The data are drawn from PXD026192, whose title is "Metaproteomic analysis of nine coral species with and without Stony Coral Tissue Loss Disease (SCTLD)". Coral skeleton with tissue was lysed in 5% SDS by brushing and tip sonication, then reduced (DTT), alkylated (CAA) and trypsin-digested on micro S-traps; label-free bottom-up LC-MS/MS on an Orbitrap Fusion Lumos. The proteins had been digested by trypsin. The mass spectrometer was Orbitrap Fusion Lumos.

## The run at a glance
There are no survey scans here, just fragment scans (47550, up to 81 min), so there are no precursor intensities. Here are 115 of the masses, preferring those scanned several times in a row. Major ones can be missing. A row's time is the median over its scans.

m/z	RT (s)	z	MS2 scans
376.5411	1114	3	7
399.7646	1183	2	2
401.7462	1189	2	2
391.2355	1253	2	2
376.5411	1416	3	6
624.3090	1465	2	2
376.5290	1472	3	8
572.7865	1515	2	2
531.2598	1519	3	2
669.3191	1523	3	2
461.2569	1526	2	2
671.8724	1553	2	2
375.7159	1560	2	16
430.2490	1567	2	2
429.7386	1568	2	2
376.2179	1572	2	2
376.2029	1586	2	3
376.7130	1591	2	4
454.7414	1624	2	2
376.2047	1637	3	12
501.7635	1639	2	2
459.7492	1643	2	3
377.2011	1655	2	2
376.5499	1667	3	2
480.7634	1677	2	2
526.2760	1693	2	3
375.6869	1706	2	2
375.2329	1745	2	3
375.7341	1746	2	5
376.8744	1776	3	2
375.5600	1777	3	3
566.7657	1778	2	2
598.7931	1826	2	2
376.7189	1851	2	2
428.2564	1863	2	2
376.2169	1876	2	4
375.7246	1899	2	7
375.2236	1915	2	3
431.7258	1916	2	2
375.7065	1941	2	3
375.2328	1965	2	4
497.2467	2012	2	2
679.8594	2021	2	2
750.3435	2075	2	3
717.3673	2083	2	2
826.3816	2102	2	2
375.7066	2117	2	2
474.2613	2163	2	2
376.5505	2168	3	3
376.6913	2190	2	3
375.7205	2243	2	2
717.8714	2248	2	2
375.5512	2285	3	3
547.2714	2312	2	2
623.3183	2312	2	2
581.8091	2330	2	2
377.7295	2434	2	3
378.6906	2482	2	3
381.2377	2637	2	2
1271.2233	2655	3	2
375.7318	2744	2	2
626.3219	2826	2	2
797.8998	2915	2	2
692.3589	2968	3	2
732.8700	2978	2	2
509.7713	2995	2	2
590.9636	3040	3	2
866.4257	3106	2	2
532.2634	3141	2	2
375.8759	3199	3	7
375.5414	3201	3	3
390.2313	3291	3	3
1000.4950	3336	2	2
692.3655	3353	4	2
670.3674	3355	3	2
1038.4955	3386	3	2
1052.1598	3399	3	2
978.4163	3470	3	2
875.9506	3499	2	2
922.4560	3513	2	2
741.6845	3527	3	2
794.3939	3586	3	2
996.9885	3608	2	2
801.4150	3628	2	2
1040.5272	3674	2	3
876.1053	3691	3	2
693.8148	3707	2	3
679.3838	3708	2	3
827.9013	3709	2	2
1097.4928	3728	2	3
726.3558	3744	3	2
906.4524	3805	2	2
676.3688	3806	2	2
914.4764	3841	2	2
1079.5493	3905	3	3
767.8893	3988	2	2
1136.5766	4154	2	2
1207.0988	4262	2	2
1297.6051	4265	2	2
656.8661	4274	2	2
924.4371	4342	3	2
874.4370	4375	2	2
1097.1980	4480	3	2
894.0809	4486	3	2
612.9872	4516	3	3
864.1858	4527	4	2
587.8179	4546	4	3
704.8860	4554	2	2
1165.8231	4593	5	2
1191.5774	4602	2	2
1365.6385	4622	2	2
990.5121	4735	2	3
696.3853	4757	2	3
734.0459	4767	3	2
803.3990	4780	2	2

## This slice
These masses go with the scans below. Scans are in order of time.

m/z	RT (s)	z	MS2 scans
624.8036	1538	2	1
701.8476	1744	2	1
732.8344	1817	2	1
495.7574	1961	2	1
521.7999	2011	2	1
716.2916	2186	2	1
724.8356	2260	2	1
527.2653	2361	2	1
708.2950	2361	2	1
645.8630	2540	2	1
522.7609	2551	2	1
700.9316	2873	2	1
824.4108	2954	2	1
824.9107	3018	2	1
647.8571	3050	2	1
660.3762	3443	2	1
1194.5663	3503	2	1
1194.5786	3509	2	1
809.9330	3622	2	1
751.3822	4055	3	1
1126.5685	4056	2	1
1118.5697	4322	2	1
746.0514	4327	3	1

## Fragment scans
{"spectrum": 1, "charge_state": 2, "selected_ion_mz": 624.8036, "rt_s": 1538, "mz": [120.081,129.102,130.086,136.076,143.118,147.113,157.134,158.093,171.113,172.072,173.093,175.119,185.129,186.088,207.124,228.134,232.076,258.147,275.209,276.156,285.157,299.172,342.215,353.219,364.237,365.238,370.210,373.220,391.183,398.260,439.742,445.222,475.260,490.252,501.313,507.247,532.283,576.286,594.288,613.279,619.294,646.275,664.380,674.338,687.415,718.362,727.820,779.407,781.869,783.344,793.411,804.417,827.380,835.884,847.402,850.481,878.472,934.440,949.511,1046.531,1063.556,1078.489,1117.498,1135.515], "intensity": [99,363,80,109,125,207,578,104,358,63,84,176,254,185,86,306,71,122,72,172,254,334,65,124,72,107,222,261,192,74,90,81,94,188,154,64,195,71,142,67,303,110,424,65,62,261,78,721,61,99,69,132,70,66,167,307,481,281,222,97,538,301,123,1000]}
Candidates, best first:
1. IGGSSEVEVN(deam)EK - high, 99%
Labelled peaks:
y1	147.113
y2	276.156
y3	391.183
y4	490.252
y5	619.294
y6	718.362
y7	847.402
y8	934.440
y10	1078.489
y11	1135.515
b2	171.113
b3	228.134
y1-H2O	129.102
y1-NH3	130.086
y2-H2O	258.147
y11-H2O	1117.498
a2	143.118

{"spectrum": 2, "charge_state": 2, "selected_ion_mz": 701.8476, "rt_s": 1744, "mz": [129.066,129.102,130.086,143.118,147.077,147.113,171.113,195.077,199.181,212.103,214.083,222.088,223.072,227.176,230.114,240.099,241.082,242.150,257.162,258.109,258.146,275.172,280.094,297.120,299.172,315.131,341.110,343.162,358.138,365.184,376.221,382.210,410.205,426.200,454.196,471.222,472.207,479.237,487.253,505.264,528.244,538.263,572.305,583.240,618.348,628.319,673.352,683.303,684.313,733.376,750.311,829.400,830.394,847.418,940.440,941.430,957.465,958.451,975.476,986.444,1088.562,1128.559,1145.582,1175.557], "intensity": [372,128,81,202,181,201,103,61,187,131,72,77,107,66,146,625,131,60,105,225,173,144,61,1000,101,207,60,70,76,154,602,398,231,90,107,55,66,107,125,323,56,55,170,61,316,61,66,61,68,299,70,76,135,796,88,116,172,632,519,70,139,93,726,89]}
Candidates, best first:
1. EQGIQNDLETQK - high, 99%
Labelled peaks:
y1	147.113
y2	275.172
y3	376.221
y4	505.264
y5	618.348
y6	733.376
y7	847.418
y8	975.476
y9	1088.562
y10	1145.582
b2	258.109
b3	315.131
y1-H2O	129.102
y1-NH3	130.086
y2-H2O	257.162
y2-NH3	258.146
y4-H2O	487.253
y7-H2O	829.400
y7-NH3	830.394
y8-H2O	957.465
y8-NH3	958.451
y8-H2O^2	479.237
y10-NH3	1128.559
y11-H2O^2	628.319
b2-H2O	240.099
b2-NH3	241.082
b3-H2O	297.120
b4-H2O	410.205
b5-H2O	538.263
a2	230.114
internal GI-CO	143.118
internal GI	171.113
internal IQ	242.150
internal QGI	299.172
internal NDL	343.162
internal QND	358.138
internal IQND	471.222
internal NDLE	472.207

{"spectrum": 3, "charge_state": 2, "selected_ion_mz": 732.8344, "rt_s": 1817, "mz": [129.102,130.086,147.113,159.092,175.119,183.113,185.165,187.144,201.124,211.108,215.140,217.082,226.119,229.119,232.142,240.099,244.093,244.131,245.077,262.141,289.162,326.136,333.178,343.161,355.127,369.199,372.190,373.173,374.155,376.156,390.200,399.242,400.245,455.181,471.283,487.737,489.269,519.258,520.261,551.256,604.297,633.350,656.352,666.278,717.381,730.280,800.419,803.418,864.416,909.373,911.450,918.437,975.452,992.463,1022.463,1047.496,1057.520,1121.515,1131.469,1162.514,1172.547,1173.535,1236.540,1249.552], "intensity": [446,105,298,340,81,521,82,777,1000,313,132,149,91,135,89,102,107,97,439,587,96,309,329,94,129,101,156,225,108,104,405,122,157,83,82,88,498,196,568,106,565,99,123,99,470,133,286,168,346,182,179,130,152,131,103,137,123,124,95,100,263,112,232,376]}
Candidates, best first:
1. EVDEQM(ox)LN(deam)VQN(deam)K - medium, 80%
2. EVDEQM(ox)IN(deam)VQN(deam)K - very low, 15%
Labelled peaks (top candidate):
y1	147.113
y2	262.141
y3	390.200
y4	489.269
y5	604.297
y6	717.381
y7	864.416
y8	992.463
y9	1121.515
y10	1236.540
b2	229.119
y1-H2O	129.102
y1-NH3	130.086
y2-H2O	244.131
y3-H2O	372.190
y3-NH3	373.173
y7-CH4SO	800.419
y8-NH3	975.452
y9-CH4SO	1057.520
y10-CH4SO	1172.547
b2-H2O	211.108
b3-H2O	326.136
b4-H2O	455.181
b6-H2O	730.280
a2	201.124
internal DE-CO	217.082
internal QN(deam)	244.093
internal DE	245.077
internal N(deam)VQ	343.161
internal M(ox)LN(deam)	376.156

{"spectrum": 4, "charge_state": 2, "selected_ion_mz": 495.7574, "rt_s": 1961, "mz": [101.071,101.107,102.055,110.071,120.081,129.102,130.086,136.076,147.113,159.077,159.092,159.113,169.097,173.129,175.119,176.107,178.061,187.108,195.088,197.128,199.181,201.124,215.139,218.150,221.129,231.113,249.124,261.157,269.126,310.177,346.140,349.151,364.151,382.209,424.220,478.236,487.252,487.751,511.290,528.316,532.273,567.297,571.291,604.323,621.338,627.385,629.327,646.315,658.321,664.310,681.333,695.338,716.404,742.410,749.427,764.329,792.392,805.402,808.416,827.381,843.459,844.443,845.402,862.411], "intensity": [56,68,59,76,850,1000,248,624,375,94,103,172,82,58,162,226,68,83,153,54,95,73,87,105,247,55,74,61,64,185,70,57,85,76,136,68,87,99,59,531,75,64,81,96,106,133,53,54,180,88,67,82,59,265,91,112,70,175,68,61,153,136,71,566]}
Candidates, best first:
1. KGFSFNYK - high, 99%
Labelled peaks:
y1	147.113
y2	310.177
y3	424.220
y4	571.291
y5	658.321
y6	805.402
y7	862.411
b5	567.297
b6	681.333
y1-H2O	129.102
y1-NH3	130.086
b2-NH3	169.097
b6-NH3	664.310
b7-NH3	827.381
a1	101.107
parent-NH3^2	487.252
internal SFN	349.151
F immonium	120.081
Y immonium	136.076
parent-NH3^2 M+1	487.751

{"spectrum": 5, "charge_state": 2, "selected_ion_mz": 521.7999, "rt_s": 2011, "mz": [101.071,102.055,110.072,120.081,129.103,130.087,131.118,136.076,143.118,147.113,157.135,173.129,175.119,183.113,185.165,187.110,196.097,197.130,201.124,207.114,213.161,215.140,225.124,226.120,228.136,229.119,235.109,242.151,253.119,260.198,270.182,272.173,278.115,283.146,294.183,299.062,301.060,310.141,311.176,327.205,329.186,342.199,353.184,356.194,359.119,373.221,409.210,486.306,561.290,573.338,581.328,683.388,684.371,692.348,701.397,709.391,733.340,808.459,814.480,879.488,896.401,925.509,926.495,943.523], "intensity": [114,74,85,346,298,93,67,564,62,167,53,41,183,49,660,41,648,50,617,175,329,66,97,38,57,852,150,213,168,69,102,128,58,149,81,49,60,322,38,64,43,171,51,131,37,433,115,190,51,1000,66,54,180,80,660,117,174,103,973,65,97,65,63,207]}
Candidates, best first:
1. VELQSLPTR - high, 99%
Labelled peaks:
y1	175.119
y3	373.221
y4	486.306
y5	573.338
y6	701.397
y7	814.480
y8	943.523
b2	229.119
y3-NH3	356.194
y6-H2O	683.388
y6-NH3	684.371
y8-H2O	925.509
y8-NH3	926.495
a2	201.124
internal LQ	242.151
Q immonium	101.071
E immonium	102.055

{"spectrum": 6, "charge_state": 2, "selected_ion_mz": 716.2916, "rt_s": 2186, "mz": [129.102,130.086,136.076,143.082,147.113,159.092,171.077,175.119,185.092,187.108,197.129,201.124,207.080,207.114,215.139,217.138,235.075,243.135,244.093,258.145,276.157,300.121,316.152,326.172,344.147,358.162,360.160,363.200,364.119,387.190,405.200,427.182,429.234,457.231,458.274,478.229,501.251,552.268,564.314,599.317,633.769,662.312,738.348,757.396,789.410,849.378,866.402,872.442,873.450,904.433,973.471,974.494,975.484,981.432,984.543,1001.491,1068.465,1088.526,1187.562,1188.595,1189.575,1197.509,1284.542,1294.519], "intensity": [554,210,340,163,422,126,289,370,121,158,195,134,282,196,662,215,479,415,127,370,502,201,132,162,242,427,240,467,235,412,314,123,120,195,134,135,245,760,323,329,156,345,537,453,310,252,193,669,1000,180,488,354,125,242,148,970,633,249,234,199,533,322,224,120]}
Candidates, best first:
1. M(ox)SESDQWFEEK - high, 99%
Labelled peaks:
y1	147.113
y2	276.157
y3	405.200
y4	552.268
y5	738.348
y6	866.402
y7	981.432
y8	1068.465
y9	1197.509
y10	1284.542
b2	235.075
b3	364.119
y1-H2O	129.102
y1-NH3	130.086
y2-H2O	258.145
y3-H2O	387.190
y6-NH3	849.378
y10-H2O^2	633.769
b2-CH4SO	171.077
b3-CH4SO	300.121
a2	207.080
W immonium	159.092

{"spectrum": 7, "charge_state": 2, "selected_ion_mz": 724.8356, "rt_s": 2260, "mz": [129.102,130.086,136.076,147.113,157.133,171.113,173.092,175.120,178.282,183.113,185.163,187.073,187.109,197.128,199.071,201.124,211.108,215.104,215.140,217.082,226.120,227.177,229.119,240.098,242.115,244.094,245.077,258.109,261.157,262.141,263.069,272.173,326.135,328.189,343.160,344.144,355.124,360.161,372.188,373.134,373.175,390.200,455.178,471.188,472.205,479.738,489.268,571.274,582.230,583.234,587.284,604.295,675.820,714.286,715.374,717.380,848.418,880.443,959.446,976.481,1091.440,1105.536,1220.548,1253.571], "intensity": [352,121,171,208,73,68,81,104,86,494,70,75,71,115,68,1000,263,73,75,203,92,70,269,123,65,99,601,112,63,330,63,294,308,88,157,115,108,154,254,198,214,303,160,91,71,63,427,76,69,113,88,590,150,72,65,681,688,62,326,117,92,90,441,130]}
Candidates, best first:
1. EVDEQMLN(deam)VQN(deam)K - medium, 80%
2. EVDEQMIN(deam)VQN(deam)K - very low, 15%
Labelled peaks (top candidate):
y1	147.113
y2	262.141
y3	390.200
y4	489.268
y5	604.295
y6	717.380
y7	848.418
y8	976.481
y10	1220.548
b2	229.119
b3	344.144
y1-H2O	129.102
y1-NH3	130.086
y3-H2O	372.188
y3-NH3	373.175
y8-NH3	959.446
b2-H2O	211.108
b3-H2O	326.135
b4-H2O	455.178
b5-H2O	583.234
a2	201.124
internal VD-CO	187.109
internal VD	215.104
internal DE-CO	217.082
internal EQ-H2O	240.098
internal QN(deam)	244.094
internal DE	245.077
internal EQ	258.109
internal LN(deam)V	328.189
internal N(deam)VQ	343.160
internal DEQ-H2O	355.124
internal MLN(deam)	360.161
internal DEQ	373.134
internal VDEQ	472.205

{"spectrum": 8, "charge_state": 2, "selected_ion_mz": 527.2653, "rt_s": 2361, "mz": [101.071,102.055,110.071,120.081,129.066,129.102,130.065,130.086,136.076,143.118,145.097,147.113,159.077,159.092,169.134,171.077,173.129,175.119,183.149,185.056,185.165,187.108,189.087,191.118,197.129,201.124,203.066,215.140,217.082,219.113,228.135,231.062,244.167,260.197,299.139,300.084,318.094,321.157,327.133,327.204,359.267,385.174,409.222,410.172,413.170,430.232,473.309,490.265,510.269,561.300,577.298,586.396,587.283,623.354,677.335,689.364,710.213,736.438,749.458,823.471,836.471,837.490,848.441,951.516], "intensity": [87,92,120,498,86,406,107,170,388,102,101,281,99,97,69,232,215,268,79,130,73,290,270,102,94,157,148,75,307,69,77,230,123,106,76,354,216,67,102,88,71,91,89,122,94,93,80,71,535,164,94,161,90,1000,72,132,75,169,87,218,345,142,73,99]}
Candidates, best first:
1. DDSIITAYR - high, 99%
Labelled peaks:
y1	175.119
y3	409.222
y4	510.269
y5	623.354
y6	736.438
y7	823.471
b2	231.062
b3	318.094
y2-NH3	321.157
b3-H2O	300.084
b4-H2O	413.170
a2	203.066
Y immonium	136.076

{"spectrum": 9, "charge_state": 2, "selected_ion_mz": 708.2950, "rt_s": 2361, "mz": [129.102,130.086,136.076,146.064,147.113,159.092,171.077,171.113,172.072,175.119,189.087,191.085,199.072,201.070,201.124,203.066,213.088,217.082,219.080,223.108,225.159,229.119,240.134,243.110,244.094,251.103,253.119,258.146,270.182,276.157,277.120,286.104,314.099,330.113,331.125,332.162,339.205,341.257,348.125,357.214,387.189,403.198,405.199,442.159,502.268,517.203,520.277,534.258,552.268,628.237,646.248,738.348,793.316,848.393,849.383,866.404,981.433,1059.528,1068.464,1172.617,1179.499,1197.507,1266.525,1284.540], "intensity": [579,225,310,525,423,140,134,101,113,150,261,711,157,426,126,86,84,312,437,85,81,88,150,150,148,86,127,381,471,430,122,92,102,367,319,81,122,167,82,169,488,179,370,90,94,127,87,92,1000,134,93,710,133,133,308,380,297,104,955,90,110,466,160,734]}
Relative to scan 6, the neutral mass is about 15.99 Da lighter. Recurring here: scan 6's y3, y4, y5, y6, y7, y8, y9 and y10. Shifted by that mass: that scan's b2 to 219.080, b3 to 348.125.
Candidates, best first:
1. MSESDQWFEEK - high, 99%
Labelled peaks:
y1	147.113
y2	276.157
y3	405.199
y4	552.268
y5	738.348
y6	866.404
y7	981.433
y8	1068.464
y9	1197.507
y10	1284.540
b2	219.080
b3	348.125
y1-H2O	129.102
y1-NH3	130.086
y2-H2O	258.146
y3-H2O	387.189
y4-H2O	534.258
y6-H2O	848.393
y6-NH3	849.383
y9-H2O	1179.499
y10-H2O	1266.525
b2-H2O	201.070
b3-H2O	330.113
a2	191.085
internal SE-CO	189.087
internal SE-H2O	199.072
internal SD	203.066
internal SE	217.082
internal DQ	244.094
internal FE	277.120
internal SDQ	331.125
internal SDQW	517.203
W immonium	159.092

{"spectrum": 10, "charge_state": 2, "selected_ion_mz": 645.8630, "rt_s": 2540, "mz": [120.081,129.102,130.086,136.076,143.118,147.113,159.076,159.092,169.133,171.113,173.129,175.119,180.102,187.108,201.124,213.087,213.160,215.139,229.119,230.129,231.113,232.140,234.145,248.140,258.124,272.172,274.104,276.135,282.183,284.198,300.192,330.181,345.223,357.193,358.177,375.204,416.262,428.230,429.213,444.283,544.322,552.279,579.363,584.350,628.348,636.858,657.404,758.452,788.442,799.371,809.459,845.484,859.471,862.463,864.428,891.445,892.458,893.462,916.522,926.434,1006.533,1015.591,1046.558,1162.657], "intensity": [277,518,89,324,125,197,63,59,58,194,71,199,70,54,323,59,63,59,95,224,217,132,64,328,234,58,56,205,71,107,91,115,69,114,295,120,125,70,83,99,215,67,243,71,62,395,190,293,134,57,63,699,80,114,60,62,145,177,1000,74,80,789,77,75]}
Candidates, best first:
1. QFVASTIQAIGR - high, 99%
Labelled peaks:
y1	175.119
y2	232.140
y3	345.223
y4	416.262
y5	544.322
y6	657.404
y7	758.452
y8	845.484
y9	916.522
y10	1015.591
y11	1162.657
b2	276.135
b3	375.204
b2-H2O	258.124
b3-H2O	357.193
b3-NH3	358.177
b4-H2O	428.230
b4-NH3	429.213
a2	248.140
parent-H2O^2	636.858
internal VA-CO	143.118
internal AS	159.076
internal VA	171.113
internal TI	215.139
F immonium	120.081

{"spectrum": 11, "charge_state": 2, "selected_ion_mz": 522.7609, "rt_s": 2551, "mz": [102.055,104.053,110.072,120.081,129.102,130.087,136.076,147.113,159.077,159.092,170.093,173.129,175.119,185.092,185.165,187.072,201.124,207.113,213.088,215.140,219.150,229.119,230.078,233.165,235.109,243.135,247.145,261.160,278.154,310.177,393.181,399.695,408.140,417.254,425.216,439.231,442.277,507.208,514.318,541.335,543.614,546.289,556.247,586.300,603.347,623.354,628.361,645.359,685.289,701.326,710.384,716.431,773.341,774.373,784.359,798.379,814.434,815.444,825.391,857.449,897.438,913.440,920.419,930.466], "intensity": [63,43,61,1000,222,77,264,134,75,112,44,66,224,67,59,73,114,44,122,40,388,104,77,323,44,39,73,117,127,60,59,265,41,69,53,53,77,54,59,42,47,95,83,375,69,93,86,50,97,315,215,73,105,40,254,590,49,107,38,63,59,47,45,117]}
Candidates, best first:
1. FLVEYN(deam)MK - high, 99%
Labelled peaks:
y1	147.113
y2	278.154
y3	393.181
y4	556.247
y5	685.289
y6	784.359
y7	897.438
b2	261.160
y1-H2O	129.102
y1-NH3	130.087
a2	233.165
internal EYN(deam)	408.140
internal VEYN(deam)	507.208
E immonium	102.055
M immonium	104.053
F immonium	120.081
Y immonium	136.076

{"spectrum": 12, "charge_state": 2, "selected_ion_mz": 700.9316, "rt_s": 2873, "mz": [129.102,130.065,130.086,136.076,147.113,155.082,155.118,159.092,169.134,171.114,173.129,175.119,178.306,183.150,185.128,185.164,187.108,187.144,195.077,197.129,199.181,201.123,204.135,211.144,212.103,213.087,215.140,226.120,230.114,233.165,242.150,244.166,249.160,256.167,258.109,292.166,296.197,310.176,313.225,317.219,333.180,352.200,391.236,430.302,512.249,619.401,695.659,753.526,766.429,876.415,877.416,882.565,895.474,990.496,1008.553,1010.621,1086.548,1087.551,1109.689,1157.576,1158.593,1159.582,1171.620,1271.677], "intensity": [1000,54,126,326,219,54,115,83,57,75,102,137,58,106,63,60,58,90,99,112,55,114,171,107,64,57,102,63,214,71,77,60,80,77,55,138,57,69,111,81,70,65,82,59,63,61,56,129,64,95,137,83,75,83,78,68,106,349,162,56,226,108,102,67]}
Candidates, best first:
1. YKVQEPILLLGK - high, 99%
Labelled peaks:
y1	147.113
y2	204.135
y3	317.219
y4	430.302
y7	753.526
y8	882.565
y9	1010.621
y10	1109.689
y11^2	619.401
b2	292.166
b3	391.236
y1-H2O	129.102
y1-NH3	130.086
y2-NH3	187.108
Y immonium	136.076

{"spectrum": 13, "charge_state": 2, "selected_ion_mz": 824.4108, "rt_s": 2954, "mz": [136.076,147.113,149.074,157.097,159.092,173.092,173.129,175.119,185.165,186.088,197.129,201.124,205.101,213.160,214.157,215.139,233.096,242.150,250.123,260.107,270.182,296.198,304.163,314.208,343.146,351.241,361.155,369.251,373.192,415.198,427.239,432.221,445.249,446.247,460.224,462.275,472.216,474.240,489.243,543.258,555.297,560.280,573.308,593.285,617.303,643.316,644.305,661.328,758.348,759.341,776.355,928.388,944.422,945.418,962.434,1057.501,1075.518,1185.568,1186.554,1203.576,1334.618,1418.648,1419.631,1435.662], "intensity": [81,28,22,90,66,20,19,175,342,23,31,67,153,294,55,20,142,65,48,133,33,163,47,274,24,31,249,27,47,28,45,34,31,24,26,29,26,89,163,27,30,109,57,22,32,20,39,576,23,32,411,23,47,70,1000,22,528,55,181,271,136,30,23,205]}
Candidates, best first:
1. LVTMQIWDTAGQER - high, 99%
Labelled peaks:
y1	175.119
y2	304.163
y3	432.221
y4	489.243
y5	560.280
y6	661.328
y7	776.355
y8	962.434
y9	1075.518
y10	1203.576
y11	1334.618
y12	1435.662
b2	213.160
b3	314.208
b4	445.249
b5	573.308
y3-NH3	415.198
y4-NH3	472.216
y5-NH3	543.258
y6-H2O	643.316
y6-NH3	644.305
y7-H2O	758.348
y8-H2O	944.422
y9-H2O	1057.501
y10-H2O	1185.568
y10-NH3	1186.554
y10-H2O^2	593.285
y12-NH3	1418.648
b3-H2O	296.198
b4-H2O	427.239
b5-H2O	555.297
a2	185.165
internal TA	173.092
internal VT-CO	173.129
internal GQ	186.088
internal VT	201.124
internal TM-CO	205.101
internal QI-CO	214.157
internal TM	233.096
internal QI	242.150
internal MQ	260.107
internal TMQ-H2O	343.146
internal TMQ	361.155
internal MQI	373.192
internal VTMQ	460.224
internal TMQI	474.240
W immonium	159.092

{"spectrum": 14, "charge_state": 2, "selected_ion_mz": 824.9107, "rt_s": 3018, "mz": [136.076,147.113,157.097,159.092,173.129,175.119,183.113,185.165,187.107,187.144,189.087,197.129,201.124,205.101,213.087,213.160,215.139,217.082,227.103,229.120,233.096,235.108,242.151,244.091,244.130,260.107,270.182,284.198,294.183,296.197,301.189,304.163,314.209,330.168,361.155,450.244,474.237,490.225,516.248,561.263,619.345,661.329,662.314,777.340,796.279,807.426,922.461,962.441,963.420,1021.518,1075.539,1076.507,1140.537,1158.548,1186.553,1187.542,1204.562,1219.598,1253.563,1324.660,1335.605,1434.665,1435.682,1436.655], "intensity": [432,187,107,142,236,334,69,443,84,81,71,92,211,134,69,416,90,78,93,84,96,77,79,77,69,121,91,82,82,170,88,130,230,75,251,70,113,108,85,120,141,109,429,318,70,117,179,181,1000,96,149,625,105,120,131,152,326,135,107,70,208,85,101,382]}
Against scan 13, this peptide measures about 1.00 Da heavier. The peaks in common include that scan's b2, b3, y1 and y2. Shifted by that mass: scan 13's y6 to 662.314, y7 to 777.340, y8 to 963.420, y9 to 1076.507, y10 to 1204.562.
Candidates, best first:
1. LVTMQIWDTAGQ(deam)ER - high, 98%
Labelled peaks:
y1	175.119
y2	304.163
y4	490.225
y5	561.263
y6	662.314
y7	777.340
y8	963.420
y9	1076.507
y10	1204.562
y11	1335.605
y12	1436.655
b2	213.160
b3	314.209
y10-H2O	1186.553
y10-NH3	1187.542
b3-H2O	296.197
a2	185.165
internal VT-CO	173.129
internal VT-H2O	183.113
internal DT-CO	189.087
internal VT	201.124
internal TM-CO	205.101
internal DT	217.082
internal TM	233.096
internal QI	242.151
internal MQ	260.107
internal TMQ	361.155
internal TMQI	474.237
internal IWDT	516.248
W immonium	159.092

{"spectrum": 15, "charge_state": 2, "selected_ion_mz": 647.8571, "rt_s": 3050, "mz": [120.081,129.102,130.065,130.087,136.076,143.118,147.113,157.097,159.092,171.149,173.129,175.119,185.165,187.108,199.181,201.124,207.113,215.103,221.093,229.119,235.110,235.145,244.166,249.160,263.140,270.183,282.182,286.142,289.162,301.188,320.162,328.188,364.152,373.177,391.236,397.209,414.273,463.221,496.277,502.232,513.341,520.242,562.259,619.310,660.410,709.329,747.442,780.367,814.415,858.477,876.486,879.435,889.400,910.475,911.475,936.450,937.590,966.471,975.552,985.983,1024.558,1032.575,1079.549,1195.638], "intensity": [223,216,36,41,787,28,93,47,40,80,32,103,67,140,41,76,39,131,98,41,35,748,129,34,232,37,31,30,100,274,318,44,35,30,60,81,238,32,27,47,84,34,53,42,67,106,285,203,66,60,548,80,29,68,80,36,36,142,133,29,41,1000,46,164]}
Candidates, best first:
1. VYGVESFVLGPK - high, 99%
Labelled peaks:
y1	147.113
y2	244.166
y3	301.188
y4	414.273
y5	513.341
y6	660.410
y7	747.442
y8	876.486
y9	975.552
y10	1032.575
y11	1195.638
b2	263.140
b3	320.162
y1-H2O	129.102
y1-NH3	130.087
y8-H2O	858.477
a2	235.145
internal GV	157.097
internal VE-CO	201.124
internal SF-CO	207.113
internal YG	221.093
internal VE	229.119
internal SF	235.110
internal VLG	270.183
internal GVE	286.142
internal ESF	364.152
internal VESF	463.221
F immonium	120.081
Y immonium	136.076
Probably co-isolated: DVLSVAFSADNR (2+), giving y1 175.119, b2 215.103, y2 289.162, b3 328.188, y5 562.259, y6 709.329, y7 780.367, y8 879.435, y9 966.471, y10 1079.549

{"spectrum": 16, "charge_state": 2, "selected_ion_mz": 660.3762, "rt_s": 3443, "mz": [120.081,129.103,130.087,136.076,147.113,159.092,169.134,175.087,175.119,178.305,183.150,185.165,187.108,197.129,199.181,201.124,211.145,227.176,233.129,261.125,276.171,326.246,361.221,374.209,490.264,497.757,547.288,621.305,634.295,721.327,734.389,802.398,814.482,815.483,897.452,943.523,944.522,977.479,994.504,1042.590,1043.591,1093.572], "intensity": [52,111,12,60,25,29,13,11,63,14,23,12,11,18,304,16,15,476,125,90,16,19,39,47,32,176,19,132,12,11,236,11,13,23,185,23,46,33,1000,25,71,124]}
Candidates, best first:
1. LLVPYIM(ox)EAVR - high, 99%
Labelled peaks:
y1	175.119
y5	621.305
y6	734.389
y7	897.452
y8	994.504
y8^2	497.757
y9	1093.572
y9^2	547.288
b2	227.176
b3	326.246
y8-NH3	977.479
a2	199.181
internal VP-CO	169.134
internal VP	197.129
internal PY-CO	233.129
internal PY	261.125
internal PYI	374.209
internal PYIM(ox)EA	721.327
Y immonium	136.076

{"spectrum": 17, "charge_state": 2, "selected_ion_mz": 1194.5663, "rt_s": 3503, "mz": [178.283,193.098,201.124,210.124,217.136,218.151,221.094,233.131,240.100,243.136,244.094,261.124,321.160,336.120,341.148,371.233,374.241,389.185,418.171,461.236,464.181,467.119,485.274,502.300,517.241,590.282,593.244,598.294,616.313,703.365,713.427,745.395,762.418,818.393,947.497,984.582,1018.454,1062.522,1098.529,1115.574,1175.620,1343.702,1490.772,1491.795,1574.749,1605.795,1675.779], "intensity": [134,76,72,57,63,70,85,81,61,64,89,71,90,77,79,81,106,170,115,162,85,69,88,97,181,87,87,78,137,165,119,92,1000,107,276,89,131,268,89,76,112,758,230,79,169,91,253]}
Candidates, best first:
1. KLEGTIAHMQ(deam)EEAEDLENEAK as its M+2 isotope - low, 50%
2. KLEGTIAHMQEEAEDLENEAK as its M+3 isotope - low, 40%
Labelled peaks (top candidate):
y2	218.151
y4	461.236
y5	590.282
y6	703.365
y7	818.393
y9	1018.454
b3	371.233
b7	713.427
y2-NH3	201.124

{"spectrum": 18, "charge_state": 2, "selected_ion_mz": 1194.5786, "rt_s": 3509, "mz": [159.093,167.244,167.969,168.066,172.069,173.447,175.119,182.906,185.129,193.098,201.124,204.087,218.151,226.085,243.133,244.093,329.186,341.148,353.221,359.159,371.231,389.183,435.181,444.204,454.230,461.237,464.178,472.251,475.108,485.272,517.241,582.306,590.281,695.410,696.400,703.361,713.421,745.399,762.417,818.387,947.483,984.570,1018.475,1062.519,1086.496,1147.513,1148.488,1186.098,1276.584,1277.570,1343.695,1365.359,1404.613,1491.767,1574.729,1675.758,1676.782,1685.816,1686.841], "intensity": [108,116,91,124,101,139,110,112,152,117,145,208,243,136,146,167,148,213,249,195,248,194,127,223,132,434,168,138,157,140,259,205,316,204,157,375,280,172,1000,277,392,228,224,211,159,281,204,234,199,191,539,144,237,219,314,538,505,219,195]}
Candidates, best first:
1. KLEGTIAHMQEEAEDLENEAK as its M+3 isotope - high, 99%
Labelled peaks:
y2	218.151
y4	461.237
y5	590.281
y6	703.361
y7	818.387
y9	1018.475
y10	1147.513
y12	1404.613
b3	371.231
b7	713.421
y2-NH3	201.124
y3-H2O	329.186
y4-NH3	444.204
b3-H2O	353.221
b7-H2O	695.410
b7-NH3	696.400

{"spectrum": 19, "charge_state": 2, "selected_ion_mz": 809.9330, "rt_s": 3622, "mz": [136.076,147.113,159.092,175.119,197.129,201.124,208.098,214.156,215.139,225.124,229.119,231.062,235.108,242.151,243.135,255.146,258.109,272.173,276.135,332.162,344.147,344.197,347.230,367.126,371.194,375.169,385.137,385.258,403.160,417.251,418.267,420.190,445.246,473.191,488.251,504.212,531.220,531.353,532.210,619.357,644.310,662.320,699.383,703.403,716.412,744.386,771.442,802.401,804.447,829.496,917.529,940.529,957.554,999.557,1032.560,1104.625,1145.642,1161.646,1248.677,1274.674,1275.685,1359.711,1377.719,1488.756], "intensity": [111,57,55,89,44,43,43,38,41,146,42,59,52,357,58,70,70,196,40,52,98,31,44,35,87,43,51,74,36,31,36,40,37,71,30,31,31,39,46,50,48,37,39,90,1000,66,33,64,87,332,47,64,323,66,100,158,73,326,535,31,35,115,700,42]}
Candidates, best first:
1. LQESGFQLPSFLPR - high, 99%
Labelled peaks:
y1	175.119
y2	272.173
y3	385.258
y5	619.357
y6	716.412
y7	829.496
y8	957.554
y9	1104.625
y10	1161.646
y11	1248.677
y12	1377.719
b2	242.151
b3	371.194
b6	662.320
y2-NH3	255.146
y6-NH3	699.383
y8-NH3	940.529
y12-H2O	1359.711
y13-NH3	1488.756
y13-H2O^2	744.386
b2-NH3	225.124
b6-H2O	644.310
a2	214.156
internal SF	235.108
internal QE	258.109
internal FQ	276.135
internal PSF	332.162
internal SGFQ	420.190
internal LPSF	445.246

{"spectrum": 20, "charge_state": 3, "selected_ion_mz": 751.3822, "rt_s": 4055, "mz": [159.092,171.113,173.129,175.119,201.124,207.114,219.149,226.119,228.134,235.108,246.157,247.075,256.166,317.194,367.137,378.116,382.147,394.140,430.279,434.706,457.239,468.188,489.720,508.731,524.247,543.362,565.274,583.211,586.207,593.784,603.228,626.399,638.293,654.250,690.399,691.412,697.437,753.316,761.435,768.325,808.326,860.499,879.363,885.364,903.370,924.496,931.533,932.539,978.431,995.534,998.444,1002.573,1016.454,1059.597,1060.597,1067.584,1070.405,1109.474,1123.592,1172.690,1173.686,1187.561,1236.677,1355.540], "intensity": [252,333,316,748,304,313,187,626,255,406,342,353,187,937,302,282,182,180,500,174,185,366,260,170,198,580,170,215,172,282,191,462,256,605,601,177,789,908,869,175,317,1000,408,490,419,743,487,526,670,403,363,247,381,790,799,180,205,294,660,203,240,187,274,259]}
Candidates, best first:
1. AAINSDEDSILGAAYAM(ox)LIAAR - high, 99%
Labelled peaks:
y1	175.119
y2	246.157
y3	317.194
y4	430.279
y5	543.362
y6	690.399
y7	761.435
y8	924.496
y9	995.534
y11	1123.592
y12	1236.677
b3	256.166
b5	457.239
b9	903.370
b10	1016.454
y6-CH4SO	626.399
y7-CH4SO	697.437
y8-CH4SO	860.499
y9-CH4SO	931.533
y10-CH4SO	1002.573
y11-CH4SO	1059.597
b9-H2O	885.364
b10-H2O	998.444
internal YAM(ox)	382.147
y9-CH4SO M+1	932.539
y11-CH4SO M+1	1060.597

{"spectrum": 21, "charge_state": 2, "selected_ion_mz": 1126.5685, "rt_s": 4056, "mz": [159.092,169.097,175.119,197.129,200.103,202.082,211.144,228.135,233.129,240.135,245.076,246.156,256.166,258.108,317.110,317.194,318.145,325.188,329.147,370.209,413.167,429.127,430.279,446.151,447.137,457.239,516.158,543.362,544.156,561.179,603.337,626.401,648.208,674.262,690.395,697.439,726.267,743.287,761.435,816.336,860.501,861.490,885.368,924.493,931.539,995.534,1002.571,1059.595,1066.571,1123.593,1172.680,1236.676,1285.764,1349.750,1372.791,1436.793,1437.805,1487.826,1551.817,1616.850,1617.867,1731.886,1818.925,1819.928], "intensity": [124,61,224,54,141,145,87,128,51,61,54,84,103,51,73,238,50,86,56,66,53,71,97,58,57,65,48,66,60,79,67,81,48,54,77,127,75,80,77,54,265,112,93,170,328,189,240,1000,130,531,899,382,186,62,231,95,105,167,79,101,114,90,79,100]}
The same neutral mass as scan 20, in a different charge state and at about the same time. The peaks in common include that scan's y4, y5, y6, y7, y8, y9, y11 and y12.
Candidates, best first:
1. AAINSDEDSILGAAYAM(ox)LIAAR - high, 99%
Labelled peaks:
y1	175.119
y2	246.156
y3	317.194
y4	430.279
y5	543.362
y6	690.395
y7	761.435
y8	924.493
y9	995.534
y10	1066.571
y11	1123.593
y12	1236.676
y13	1349.750
y14	1436.793
y15	1551.817
b3	256.166
b4	370.209
b5	457.239
b8	816.336
y6-CH4SO	626.401
y7-CH4SO	697.439
y8-CH4SO	860.501
y9-CH4SO	931.539
y10-CH4SO	1002.571
y11-CH4SO	1059.595
y12-CH4SO	1172.680
y13-CH4SO	1285.764
y14-CH4SO	1372.791
y15-CH4SO	1487.826
y17-CH4SO	1731.886
y18-CH4SO	1818.925
internal GAA	200.103
internal NSD	317.110
internal NSDE	446.151
internal SDED	447.137
y14 M+1	1437.805
y18-CH4SO M+1	1819.928

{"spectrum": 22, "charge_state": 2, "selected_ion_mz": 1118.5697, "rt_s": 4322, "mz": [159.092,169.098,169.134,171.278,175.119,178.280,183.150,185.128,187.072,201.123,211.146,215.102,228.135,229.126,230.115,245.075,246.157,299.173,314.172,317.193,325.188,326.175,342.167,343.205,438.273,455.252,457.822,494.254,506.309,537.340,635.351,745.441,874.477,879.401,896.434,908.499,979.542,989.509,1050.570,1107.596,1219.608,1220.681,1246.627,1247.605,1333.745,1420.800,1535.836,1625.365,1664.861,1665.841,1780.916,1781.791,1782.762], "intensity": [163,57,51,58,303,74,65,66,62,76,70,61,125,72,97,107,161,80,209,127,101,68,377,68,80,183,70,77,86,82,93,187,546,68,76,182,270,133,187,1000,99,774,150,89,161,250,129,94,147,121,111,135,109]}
Relative to scan 21, this peptide measures about 16.00 Da lighter. The peaks in common include that scan's y1, y2 and y3. Shifted by that mass: that scan's y7 to 745.441, y8 to 908.499, y9 to 979.542, y10 to 1050.570, y11 to 1107.596.
Candidates, best first:
1. AAINSDEDSILGAAYAMLIAAR - high, 98%
Labelled peaks:
y1	175.119
y2	246.157
y3	317.193
y7	745.441
y8	908.499
y9	979.542
y10	1050.570
y11	1107.596
y12	1220.681
y13	1333.745
y14	1420.800
y15	1535.836
y16	1664.861
y2-NH3	229.126
internal AI	185.128
internal SI	201.123
internal IN	228.135
internal DE	245.075
internal AIN	299.173

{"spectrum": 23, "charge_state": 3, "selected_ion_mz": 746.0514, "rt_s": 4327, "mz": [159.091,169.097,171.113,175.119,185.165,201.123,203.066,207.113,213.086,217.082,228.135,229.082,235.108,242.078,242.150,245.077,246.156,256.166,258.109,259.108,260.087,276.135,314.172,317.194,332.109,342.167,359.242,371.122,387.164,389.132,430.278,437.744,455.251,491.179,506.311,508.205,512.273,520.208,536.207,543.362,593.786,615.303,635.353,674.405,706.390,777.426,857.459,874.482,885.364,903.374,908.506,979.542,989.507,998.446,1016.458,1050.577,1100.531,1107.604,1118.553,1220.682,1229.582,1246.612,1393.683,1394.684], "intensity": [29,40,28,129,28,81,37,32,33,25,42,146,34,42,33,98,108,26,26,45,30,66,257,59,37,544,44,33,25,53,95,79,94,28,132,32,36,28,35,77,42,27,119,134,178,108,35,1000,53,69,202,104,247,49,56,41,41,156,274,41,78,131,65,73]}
Same neutral mass as scan 22, in a different charge state and at about the same time. The peaks in common include scan 22's y1, y2, y3, y8, y9, y10, y11 and y12.
Candidates, best first:
1. AAINSDEDSILGAAYAMLIAAR - high, 99%
Labelled peaks:
y1	175.119
y2	246.156
y3	317.194
y4	430.278
y5	543.362
y6	674.405
y8	908.506
y9	979.542
y10	1050.577
y11	1107.604
y12	1220.682
b3	256.166
b9	903.374
b10	1016.458
b9-H2O	885.364
b10-H2O	998.446
internal LGA	242.150
internal SDE	332.109

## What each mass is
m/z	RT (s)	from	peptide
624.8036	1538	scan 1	IGGSSEVEVN(deam)EK
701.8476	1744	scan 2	EQGIQNDLETQK
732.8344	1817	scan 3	EVDEQM(ox)LN(deam)VQN(deam)K (I or L uncertain)
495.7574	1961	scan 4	KGFSFNYK
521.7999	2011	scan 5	VELQSLPTR
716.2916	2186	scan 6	M(ox)SESDQWFEEK
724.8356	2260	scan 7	EVDEQMLN(deam)VQN(deam)K (I or L uncertain)
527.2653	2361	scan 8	DDSIITAYR
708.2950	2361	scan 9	MSESDQWFEEK
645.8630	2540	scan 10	QFVASTIQAIGR
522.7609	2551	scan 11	FLVEYN(deam)MK
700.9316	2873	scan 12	YKVQEPILLLGK
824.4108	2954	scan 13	LVTMQIWDTAGQER
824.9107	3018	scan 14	LVTMQIWDTAGQ(deam)ER
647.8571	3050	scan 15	VYGVESFVLGPK
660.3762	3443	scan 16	LLVPYIM(ox)EAVR
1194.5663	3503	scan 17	KLEGTIAHMQ(deam)EEAEDLENEAK as its M+2 isotope (uncertain)
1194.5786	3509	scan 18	KLEGTIAHMQEEAEDLENEAK as its M+3 isotope
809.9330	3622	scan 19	LQESGFQLPSFLPR
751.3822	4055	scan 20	AAINSDEDSILGAAYAM(ox)LIAAR
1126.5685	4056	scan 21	AAINSDEDSILGAAYAM(ox)LIAAR
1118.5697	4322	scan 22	AAINSDEDSILGAAYAMLIAAR
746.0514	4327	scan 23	AAINSDEDSILGAAYAMLIAAR